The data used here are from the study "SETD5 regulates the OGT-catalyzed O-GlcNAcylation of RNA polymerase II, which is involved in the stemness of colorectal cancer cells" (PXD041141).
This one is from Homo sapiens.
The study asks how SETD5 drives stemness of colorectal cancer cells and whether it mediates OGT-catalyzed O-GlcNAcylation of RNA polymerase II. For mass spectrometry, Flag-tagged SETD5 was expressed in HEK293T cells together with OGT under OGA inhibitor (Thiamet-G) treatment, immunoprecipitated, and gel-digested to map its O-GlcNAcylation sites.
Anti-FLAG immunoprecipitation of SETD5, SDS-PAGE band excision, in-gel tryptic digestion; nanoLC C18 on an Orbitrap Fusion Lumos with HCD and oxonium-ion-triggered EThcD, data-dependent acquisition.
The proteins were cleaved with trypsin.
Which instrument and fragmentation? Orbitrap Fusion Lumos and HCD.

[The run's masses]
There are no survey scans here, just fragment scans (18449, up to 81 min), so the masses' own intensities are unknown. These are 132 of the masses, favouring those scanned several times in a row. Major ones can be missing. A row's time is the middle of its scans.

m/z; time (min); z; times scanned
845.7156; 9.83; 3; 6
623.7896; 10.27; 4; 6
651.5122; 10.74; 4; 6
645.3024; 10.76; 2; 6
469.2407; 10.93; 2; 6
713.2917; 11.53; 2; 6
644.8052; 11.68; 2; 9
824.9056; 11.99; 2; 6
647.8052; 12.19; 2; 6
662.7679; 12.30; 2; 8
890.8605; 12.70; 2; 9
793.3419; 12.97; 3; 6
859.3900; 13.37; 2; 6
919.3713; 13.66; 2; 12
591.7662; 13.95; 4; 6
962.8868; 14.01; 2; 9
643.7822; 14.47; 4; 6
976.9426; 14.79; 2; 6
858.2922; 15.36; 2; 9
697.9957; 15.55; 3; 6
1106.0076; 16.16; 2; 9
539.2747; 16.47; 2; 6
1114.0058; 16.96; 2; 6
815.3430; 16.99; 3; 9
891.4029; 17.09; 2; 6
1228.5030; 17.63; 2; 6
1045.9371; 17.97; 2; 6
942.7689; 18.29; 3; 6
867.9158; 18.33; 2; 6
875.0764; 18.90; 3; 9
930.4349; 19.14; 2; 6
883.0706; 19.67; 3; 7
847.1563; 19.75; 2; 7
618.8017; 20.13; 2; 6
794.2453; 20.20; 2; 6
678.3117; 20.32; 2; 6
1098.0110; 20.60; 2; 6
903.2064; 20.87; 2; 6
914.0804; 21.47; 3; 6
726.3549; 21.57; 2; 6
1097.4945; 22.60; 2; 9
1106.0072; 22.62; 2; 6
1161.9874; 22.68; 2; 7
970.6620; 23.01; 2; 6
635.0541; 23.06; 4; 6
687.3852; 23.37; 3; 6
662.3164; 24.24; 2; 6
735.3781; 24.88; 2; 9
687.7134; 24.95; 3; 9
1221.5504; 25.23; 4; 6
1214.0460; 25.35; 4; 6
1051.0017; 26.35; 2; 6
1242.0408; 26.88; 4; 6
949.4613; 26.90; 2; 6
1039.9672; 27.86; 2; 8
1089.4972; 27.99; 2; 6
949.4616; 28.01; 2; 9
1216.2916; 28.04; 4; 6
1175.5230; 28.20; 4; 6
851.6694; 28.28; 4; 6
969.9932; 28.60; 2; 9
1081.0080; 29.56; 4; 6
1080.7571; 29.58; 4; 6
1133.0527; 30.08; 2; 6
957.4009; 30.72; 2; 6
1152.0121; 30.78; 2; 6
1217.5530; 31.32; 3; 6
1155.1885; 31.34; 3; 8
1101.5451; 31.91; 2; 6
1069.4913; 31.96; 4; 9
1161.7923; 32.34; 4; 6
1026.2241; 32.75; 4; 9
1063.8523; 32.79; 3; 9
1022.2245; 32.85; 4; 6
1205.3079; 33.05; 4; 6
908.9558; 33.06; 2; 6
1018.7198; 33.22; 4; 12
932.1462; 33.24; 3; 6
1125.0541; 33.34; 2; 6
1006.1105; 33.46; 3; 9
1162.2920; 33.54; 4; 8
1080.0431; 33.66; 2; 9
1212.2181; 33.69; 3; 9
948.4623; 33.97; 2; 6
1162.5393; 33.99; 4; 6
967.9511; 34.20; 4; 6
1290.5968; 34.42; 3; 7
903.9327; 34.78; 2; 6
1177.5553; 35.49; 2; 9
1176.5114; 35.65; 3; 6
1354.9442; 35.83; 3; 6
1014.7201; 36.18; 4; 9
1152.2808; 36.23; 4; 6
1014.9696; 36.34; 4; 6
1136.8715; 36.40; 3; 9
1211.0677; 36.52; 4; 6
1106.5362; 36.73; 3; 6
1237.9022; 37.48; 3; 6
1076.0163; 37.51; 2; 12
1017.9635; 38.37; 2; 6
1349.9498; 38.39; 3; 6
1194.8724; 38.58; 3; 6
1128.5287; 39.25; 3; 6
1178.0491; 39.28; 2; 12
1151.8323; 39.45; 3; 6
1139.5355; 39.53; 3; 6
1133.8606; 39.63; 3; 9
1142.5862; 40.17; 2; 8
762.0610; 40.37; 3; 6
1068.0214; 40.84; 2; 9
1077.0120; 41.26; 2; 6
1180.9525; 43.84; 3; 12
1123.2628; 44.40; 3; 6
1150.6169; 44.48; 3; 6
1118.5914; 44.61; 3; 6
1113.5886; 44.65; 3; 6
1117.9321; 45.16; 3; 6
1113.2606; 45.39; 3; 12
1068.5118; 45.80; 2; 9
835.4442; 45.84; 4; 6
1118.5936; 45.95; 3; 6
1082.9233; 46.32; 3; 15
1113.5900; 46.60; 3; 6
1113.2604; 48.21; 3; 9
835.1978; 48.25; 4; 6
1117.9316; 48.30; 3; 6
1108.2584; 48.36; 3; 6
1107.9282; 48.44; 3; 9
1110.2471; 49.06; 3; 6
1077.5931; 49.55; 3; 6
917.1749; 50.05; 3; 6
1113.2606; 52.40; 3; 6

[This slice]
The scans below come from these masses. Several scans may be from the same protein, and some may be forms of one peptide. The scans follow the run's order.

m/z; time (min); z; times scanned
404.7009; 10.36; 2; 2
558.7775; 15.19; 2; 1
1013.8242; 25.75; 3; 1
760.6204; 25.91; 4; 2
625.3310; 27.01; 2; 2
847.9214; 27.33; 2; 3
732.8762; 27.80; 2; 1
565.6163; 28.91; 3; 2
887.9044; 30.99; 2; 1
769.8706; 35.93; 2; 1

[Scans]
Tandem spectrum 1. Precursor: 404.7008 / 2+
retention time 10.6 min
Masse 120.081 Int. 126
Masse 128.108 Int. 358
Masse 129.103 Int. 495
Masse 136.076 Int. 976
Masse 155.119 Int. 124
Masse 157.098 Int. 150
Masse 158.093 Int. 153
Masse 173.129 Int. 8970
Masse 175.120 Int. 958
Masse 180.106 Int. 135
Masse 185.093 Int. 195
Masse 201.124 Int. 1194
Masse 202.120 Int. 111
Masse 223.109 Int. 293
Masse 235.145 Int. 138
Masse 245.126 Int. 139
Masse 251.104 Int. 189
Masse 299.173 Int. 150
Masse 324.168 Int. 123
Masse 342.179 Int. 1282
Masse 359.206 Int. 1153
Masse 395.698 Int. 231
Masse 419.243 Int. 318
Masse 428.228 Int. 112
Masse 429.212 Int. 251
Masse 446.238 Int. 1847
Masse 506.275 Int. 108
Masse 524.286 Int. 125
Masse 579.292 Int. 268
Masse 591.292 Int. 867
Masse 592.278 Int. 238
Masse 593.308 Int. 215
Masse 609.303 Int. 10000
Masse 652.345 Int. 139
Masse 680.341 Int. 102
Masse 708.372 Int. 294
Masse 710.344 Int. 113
Sequence: QSSSPFR (prob. 90%)
Source protein: Histone-lysine N-methyltransferase SETD5 (SETD5, Q9C0A6)
Peak assignments:
120.08	immonium F
158.09	y1-NH3
175.12	y1
245.13	y4-NH3++
395.70	p-H2O++
419.24	y3
506.28	y4
593.31	y5
680.34	y6

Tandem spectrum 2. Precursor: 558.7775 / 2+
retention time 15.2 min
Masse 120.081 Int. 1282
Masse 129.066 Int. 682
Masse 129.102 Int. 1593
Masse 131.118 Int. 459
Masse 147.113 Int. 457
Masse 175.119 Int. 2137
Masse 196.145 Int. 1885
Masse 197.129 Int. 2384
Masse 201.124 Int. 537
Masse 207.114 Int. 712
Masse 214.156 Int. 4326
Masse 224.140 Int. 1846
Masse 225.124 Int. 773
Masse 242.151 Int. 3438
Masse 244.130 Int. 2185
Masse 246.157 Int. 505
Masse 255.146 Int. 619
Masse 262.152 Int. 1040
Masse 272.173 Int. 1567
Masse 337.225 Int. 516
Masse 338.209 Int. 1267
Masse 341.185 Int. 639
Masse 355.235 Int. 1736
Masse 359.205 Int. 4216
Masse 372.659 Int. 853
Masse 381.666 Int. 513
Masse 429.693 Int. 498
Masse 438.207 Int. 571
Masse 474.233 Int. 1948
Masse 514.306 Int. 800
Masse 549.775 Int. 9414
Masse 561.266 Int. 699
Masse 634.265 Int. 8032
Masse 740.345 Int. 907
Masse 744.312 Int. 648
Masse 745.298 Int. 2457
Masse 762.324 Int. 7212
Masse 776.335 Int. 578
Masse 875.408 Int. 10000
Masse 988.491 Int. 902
Sequence: QLLQC(cam)DSPR (prob. 99%)
Source protein: Histone-lysine N-methyltransferase SETD5 (SETD5, Q9C0A6)
Peak assignments:
175.12	y1
214.16	a2
224.14	b2-H2O
225.12	b2-NH3
242.15	b2
255.15	y2-NH3
272.17	y2
337.23	b3-H2O
338.21	b3-NH3
355.24	b3
359.21	y3
372.66	y6-H2O++
381.67	y6++
429.69	y7-NH3++
438.21	y7++
474.23	y4
549.78	p-H2O++
634.27	y5
740.35	b6-H2O
744.31	y6-H2O
745.30	y6-NH3
762.32	y6
875.41	y7
988.49	y8

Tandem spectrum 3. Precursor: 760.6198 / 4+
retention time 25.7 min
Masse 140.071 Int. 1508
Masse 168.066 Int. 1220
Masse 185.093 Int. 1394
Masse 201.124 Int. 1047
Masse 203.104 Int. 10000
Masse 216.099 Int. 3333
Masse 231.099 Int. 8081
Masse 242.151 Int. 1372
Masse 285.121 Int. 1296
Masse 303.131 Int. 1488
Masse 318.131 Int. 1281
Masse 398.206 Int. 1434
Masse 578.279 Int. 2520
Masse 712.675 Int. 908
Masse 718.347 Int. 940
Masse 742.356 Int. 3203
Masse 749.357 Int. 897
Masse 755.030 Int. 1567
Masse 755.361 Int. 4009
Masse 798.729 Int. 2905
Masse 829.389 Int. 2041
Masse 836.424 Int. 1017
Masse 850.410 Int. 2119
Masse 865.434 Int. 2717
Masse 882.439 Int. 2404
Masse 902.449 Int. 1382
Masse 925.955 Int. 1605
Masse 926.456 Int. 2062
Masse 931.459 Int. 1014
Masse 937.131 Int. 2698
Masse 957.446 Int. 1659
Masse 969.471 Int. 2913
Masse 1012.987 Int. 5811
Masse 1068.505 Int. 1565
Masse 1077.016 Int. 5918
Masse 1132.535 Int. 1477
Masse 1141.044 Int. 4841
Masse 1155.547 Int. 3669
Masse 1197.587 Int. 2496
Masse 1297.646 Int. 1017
Sequence: TESQSLLQQSSSPFR(me)GHPTQSPGYSYR (prob. 85%); or none of these (prob. 15%)
Source protein: Histone-lysine N-methyltransferase SETD5 (SETD5, Q9C0A6)
Peak assignments:
185.09	internal-SP
201.12	internal-SL
203.10	a2
216.10	internal-SQ
231.10	b2
242.15	internal-LQ
285.12	internal-SQS-H2O
303.13	internal-SQS
318.13	b3
578.28	y10++
718.35	y19+++
742.36	y6
798.73	y21+++
829.39	y7
836.42	y22+++
865.43	y23+++
882.44	y15++
925.96	y16++
926.46	y16++ isotope
937.13	y25+++
957.45	y8
969.47	y17++
1012.99	y18++
1068.51	y19-NH3++
1077.02	y19++
1132.54	y20-NH3++
1141.04	y20++
1155.55	y10
1197.59	y21++
1297.65	y23++

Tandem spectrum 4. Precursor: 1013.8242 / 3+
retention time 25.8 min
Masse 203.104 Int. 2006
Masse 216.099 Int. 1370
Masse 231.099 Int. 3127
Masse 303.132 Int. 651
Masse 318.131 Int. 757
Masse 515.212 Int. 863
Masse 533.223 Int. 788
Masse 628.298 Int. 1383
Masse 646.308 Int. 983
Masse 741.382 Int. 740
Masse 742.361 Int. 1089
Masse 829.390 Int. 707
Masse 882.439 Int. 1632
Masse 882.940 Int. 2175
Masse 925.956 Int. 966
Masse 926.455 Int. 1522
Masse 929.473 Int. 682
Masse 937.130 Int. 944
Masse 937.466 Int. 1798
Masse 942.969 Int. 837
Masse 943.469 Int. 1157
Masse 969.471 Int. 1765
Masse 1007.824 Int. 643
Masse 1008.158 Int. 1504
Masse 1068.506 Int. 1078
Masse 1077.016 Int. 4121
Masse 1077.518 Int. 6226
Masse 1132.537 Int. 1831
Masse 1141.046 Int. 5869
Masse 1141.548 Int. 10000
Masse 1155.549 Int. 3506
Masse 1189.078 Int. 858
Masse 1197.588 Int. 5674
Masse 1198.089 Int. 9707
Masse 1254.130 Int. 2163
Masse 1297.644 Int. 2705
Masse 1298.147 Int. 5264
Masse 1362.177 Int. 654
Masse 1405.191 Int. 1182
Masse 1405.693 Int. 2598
Same neutral mass as scan 3, at another charge and at about the same time. Shared peaks include scan 3's y15++, y16++, y17++, y19++, y20++, y21++, y23++ and y25+++.
Sequence: TESQSLLQQSSSPFR(me)GHPTQSPGYSYR (prob. 85%); or none of these (prob. 15%)
Source protein: Histone-lysine N-methyltransferase SETD5 (SETD5, Q9C0A6)
Peak assignments:
203.10	a2
216.10	internal-SQ
231.10	b2
303.13	internal-SQS
318.13	b3
515.21	b5-H2O
533.22	b5
628.30	b6-H2O
646.31	b6
741.38	b7-H2O
742.36	y6
829.39	y7
882.44	y15++
882.94	y15++ isotope
925.96	y16++
926.46	y16++ isotope
937.13	y25+++
937.47	y25+++ isotope
942.97	b17++
943.47	b17++ isotope
969.47	y17++
1007.82	p-H2O+++
1008.16	p-NH3+++
1068.51	y19-NH3++
1077.02	y19++
1077.52	y19++ isotope
1132.54	y20-NH3++
1141.05	y20++
1141.55	y20++ isotope
1155.55	y10
1189.08	b22-H2O++
1197.59	y21++
1198.09	b22++
1254.13	y22++
1297.64	y23++
1298.15	y23++ isotope
1405.19	y25++
1405.69	y25++ isotope

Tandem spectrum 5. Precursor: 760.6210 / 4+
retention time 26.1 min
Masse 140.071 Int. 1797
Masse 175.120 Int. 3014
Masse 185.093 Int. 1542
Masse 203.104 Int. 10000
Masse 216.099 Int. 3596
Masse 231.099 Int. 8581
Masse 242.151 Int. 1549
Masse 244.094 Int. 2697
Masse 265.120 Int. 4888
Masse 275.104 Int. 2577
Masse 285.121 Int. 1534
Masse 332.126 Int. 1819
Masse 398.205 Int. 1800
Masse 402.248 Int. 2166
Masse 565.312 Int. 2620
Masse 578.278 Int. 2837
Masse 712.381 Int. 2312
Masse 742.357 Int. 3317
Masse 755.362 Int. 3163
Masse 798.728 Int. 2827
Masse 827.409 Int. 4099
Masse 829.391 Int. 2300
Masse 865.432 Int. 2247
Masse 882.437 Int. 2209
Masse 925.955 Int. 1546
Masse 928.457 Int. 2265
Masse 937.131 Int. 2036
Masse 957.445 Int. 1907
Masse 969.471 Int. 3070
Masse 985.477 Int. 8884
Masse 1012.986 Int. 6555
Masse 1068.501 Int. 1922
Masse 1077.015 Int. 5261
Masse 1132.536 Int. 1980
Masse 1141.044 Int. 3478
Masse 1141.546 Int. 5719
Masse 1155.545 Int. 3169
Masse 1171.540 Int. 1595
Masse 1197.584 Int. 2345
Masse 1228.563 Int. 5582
Same neutral mass as scan 4, at another charge and at about the same time. Recurring here: that scan's y10, y15++, y16++, y17++, y19++, y20++, y21++ and y25+++.
Sequence: TESQSLLQQSSSPFR(me)GHPTQSPGYSYR (prob. 85%); or none of these (prob. 15%)
Source protein: Histone-lysine N-methyltransferase SETD5 (SETD5, Q9C0A6)
Peak assignments:
175.12	y1
185.09	internal-SP
203.10	a2
216.10	internal-SQ
231.10	b2
242.15	internal-LQ
578.28	y10++
742.36	y6
798.73	y21+++
829.39	y7
865.43	y23+++
882.44	y15++
925.96	y16++
937.13	y25+++
957.45	y8
969.47	y17++
1012.99	y18++
1068.50	y19-NH3++
1077.02	y19++
1132.54	y20-NH3++
1141.04	y20++
1141.55	y20++ isotope
1155.55	y10
1197.58	y21++

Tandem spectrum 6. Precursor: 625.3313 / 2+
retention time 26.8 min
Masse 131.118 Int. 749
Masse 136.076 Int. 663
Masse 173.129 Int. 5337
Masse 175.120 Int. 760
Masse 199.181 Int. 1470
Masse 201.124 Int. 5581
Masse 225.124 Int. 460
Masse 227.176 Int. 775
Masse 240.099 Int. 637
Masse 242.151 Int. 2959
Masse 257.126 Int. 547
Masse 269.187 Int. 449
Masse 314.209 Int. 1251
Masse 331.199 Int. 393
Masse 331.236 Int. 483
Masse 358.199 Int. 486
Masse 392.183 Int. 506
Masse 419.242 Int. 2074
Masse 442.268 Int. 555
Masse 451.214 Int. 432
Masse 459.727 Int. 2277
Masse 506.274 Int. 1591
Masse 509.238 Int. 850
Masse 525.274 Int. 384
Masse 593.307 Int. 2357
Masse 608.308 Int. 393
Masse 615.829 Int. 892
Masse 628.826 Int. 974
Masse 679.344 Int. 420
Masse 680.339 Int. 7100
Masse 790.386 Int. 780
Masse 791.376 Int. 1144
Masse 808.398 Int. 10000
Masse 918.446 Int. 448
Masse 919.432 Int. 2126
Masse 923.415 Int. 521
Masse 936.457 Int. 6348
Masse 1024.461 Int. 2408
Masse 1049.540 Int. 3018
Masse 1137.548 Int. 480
Relative to scan 1, the neutral mass is about 441.26 Da heavier. Recurring here: scan 1's y1, y3, y4, y5 and y6.
Sequence: SLLQQSSSPFR (prob. 99%)
Source protein: Histone-lysine N-methyltransferase SETD5 (SETD5, Q9C0A6)
Peak assignments:
173.13	a2
175.12	y1
199.18	internal-LL-CO
201.12	b2
227.18	internal-LL
242.15	internal-LQ
257.13	internal-QQ
314.21	b3
419.24	y3
442.27	b4
459.73	y8-H2O++
506.27	y4
525.27	y9++
593.31	y5
680.34	y6
790.39	y7-H2O
791.38	y7-NH3
808.40	y7
918.45	y8-H2O
919.43	y8-NH3
936.46	y8
1049.54	y9

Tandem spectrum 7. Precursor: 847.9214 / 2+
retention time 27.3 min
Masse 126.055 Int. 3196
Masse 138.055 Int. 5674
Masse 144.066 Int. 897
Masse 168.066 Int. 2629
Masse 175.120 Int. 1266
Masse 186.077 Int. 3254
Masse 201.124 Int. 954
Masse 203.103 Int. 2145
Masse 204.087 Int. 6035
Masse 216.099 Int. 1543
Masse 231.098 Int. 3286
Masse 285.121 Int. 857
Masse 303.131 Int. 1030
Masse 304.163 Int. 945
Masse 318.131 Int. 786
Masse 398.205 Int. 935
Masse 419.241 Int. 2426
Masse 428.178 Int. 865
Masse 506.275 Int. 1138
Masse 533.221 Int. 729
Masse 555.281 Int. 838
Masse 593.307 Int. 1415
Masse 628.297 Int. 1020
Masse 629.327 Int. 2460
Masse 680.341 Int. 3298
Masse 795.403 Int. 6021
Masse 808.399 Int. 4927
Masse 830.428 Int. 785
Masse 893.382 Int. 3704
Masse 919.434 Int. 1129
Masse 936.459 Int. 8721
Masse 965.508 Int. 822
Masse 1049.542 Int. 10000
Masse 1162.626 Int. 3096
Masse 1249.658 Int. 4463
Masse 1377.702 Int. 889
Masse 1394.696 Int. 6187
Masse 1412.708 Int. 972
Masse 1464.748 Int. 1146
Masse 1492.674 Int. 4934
Against scan 6, the neutral mass is about 445.18 Da heavier. Recurring here: that scan's y1, y3, y4, y5, y6, y7, y8 and y9.
Sequence: TESQSLLQQSSSPFR (prob. 99%)
Source protein: Histone-lysine N-methyltransferase SETD5 (SETD5, Q9C0A6)
Peak assignments:
175.12	y1
201.12	internal-SL
203.10	a2
216.10	internal-SQ
231.10	b2
285.12	internal-SQS-H2O
303.13	internal-SQS
318.13	b3
419.24	y3
428.18	b4-H2O
506.28	y4
533.22	b5
593.31	y5
628.30	b6-H2O
680.34	y6
808.40	y7
919.43	y8-NH3
936.46	y8
1049.54	y9
1162.63	y10
1249.66	y11
1464.75	y13

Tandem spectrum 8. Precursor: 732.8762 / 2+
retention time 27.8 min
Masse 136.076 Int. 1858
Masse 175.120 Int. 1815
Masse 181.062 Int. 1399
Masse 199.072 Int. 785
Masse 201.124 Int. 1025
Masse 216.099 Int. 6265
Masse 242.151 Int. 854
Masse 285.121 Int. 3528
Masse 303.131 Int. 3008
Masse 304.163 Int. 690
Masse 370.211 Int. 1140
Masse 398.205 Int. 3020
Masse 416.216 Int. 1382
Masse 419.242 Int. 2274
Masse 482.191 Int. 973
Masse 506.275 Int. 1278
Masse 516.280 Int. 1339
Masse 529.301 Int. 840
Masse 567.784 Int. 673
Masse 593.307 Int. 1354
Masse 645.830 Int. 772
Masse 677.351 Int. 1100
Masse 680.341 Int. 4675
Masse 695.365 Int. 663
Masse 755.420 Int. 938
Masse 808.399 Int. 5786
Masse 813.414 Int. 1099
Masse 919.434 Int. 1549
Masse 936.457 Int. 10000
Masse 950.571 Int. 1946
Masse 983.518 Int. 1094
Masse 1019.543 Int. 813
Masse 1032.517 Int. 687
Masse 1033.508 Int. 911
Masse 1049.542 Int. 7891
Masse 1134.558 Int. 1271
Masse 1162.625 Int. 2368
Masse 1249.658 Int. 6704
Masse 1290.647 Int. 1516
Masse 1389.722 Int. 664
Against scan 6, this peptide measures about 215.09 Da heavier. Shared peaks include scan 6's y1, y3, y4, y5, y6, y7, y8 and y9. Moved by the same mass: that scan's b2 to 416.22 (b4 here), b3 to 529.30 (b5 here).
Sequence: SQSLLQQSSSPFR (prob. 99%)
Source protein: Histone-lysine N-methyltransferase SETD5 (SETD5, Q9C0A6)
Peak assignments:
175.12	y1
199.07	b2-NH3
201.12	internal-SL
216.10	b2
242.15	internal-LQ
285.12	b3-H2O
303.13	b3
370.21	internal-LQQ
398.21	b4-H2O
416.22	b4
419.24	y3
506.28	y4
529.30	b5
593.31	y5
680.34	y6
808.40	y7
919.43	y8-NH3
936.46	y8
1032.52	y9-NH3
1049.54	y9
1162.63	y10
1249.66	y11
1290.65	b12

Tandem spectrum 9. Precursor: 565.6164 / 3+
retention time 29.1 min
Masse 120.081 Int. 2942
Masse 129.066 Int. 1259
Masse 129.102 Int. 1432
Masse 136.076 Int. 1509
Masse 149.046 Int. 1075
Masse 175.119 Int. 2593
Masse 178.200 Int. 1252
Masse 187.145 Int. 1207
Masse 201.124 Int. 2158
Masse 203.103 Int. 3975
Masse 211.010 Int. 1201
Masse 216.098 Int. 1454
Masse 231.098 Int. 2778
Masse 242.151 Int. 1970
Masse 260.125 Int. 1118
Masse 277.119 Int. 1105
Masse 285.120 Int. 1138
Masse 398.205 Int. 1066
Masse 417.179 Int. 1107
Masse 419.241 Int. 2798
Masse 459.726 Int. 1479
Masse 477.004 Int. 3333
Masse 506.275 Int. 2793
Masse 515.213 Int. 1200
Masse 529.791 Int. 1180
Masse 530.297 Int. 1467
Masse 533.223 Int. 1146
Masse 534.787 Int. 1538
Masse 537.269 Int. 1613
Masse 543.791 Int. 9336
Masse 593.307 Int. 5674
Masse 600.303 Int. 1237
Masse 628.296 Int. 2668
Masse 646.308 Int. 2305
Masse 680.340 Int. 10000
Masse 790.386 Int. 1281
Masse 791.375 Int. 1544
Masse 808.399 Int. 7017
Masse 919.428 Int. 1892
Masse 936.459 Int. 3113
The same neutral mass as scan 7, at another charge, but 2 min later. The peaks in common include that scan's b5, y1, y3, y4, y5, y6, y7 and y8.
Sequence: TESQSLLQQSSSPFR (prob. 99%)
Source protein: Histone-lysine N-methyltransferase SETD5 (SETD5, Q9C0A6)
Peak assignments:
120.08	immonium F
175.12	y1
201.12	internal-SL
203.10	a2
216.10	internal-SQ
231.10	b2
242.15	internal-LQ
419.24	y3
459.73	y8-H2O++
506.28	y4
515.21	b5-H2O
533.22	b5
593.31	y5
628.30	b6-H2O
646.31	b6
680.34	y6
790.39	y7-H2O
791.38	y7-NH3
808.40	y7
919.43	y8-NH3
936.46	y8

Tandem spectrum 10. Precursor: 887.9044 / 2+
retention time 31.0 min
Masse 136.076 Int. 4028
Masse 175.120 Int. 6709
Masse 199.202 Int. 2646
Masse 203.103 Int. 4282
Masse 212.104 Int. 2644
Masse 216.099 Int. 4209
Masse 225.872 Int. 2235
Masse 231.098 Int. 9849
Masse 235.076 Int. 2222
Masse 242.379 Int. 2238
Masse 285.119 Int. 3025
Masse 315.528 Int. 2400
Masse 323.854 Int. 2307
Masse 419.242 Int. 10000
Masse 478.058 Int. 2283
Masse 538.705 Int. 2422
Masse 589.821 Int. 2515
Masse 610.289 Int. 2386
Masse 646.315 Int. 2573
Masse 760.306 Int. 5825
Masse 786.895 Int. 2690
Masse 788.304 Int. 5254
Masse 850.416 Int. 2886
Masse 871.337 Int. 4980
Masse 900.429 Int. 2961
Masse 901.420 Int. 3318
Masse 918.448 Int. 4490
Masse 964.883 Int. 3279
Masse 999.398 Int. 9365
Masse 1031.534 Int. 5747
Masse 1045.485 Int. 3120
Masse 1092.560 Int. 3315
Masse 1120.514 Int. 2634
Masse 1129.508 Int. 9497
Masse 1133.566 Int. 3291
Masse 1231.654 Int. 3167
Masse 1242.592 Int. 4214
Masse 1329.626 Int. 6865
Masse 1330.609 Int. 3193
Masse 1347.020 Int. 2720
Against scan 7, this peptide measures about 79.97 Da heavier. The peaks in common include that scan's b2, y1 and y3. Shifted by that mass: that scan's y6 to 760.31, y9 to 1129.51, y10 to 1242.59, y11 to 1329.63.
Sequence: TESQSLLQQSSS(ph)PFR (prob. 85%); or TESQSLLQQSS(ph)SPFR (prob. 10%); or TESQSLLQQS(ph)SSPFR (prob. 5%)
The peaks do not settle the modification site.
Source protein: Histone-lysine N-methyltransferase SETD5 (SETD5, Q9C0A6)
Peak assignments, taking the likeliest candidate:
175.12	y1
203.10	a2
216.10	internal-SQ
231.10	b2
419.24	y3
760.31	y6
871.34	y7-NH3
918.45	y8-H3PO4
999.40	y8-NH3
1031.53	y9-H3PO4
1129.51	y9
1231.65	y11-H3PO4
1242.59	y10
1329.63	y11

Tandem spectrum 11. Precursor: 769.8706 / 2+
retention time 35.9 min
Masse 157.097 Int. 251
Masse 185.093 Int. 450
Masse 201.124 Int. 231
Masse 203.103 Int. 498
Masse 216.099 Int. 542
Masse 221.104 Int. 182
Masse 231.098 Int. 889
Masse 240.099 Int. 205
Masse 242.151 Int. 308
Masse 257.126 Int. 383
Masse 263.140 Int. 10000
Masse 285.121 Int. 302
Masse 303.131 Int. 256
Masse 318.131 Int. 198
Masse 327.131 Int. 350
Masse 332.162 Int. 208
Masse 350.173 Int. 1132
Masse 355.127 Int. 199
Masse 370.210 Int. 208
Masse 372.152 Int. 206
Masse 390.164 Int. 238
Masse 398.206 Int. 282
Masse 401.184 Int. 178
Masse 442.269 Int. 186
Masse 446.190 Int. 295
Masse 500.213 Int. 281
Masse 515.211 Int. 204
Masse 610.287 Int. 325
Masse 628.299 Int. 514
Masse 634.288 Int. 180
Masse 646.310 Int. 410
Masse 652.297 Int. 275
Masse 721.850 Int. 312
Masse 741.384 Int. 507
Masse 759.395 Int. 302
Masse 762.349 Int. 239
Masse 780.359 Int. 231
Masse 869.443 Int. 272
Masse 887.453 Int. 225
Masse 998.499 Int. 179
Relative to scan 9, this peptide measures about 156.10 Da lighter. Recurring here: scan 9's b2 and b6. Moved by the same mass: scan 9's y3 to 263.14 (y2 here), y4 to 350.17 (y3 here), y7 to 652.30 (y6 here), y8 to 780.36 (y7 here).
Sequence: TESQSLLQQSSSPF (prob. 99%)
Source protein: Histone-lysine N-methyltransferase SETD5 (SETD5, Q9C0A6)
Peak assignments:
157.10	internal-SP-CO
185.09	internal-SP
201.12	internal-SL
203.10	a2
216.10	internal-SQ
231.10	b2
242.15	internal-LQ
257.13	internal-QQ
263.14	y2
285.12	internal-SQS-H2O
303.13	internal-SQS
318.13	b3
332.16	y3-H2O
350.17	y3
370.21	internal-LQQ
390.16	internal-QSSS
442.27	internal-QSLL
446.19	b4
515.21	b5-H2O
628.30	b6-H2O
634.29	y6-H2O
646.31	b6
652.30	y6
741.38	b7-H2O
759.40	b7
762.35	y7-H2O
780.36	y7
869.44	b8-H2O
887.45	b8

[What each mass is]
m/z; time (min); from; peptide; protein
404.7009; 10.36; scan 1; QSSSPFR; SETD5
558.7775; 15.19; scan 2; QLLQC(cam)DSPR; SETD5
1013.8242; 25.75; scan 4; TESQSLLQQSSSPFR(me)GHPTQSPGYSYR; SETD5
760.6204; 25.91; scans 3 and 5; TESQSLLQQSSSPFR(me)GHPTQSPGYSYR; SETD5
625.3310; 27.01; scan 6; SLLQQSSSPFR; SETD5
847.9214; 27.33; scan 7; TESQSLLQQSSSPFR; SETD5
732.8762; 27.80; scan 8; SQSLLQQSSSPFR; SETD5
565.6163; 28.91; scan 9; TESQSLLQQSSSPFR; SETD5
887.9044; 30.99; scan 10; TESQSLLQQSSS(ph)PFR (site uncertain); SETD5
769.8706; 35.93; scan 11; TESQSLLQQSSSPF; SETD5

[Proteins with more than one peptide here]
- Scans 1, 2, 3, 4, 5, 6, 7, 8, 9, 10 and 11: 7 peptides of Histone-lysine N-methyltransferase SETD5 (SETD5, Q9C0A6). These scans cover residues 1240-1275 of its 1442 residues.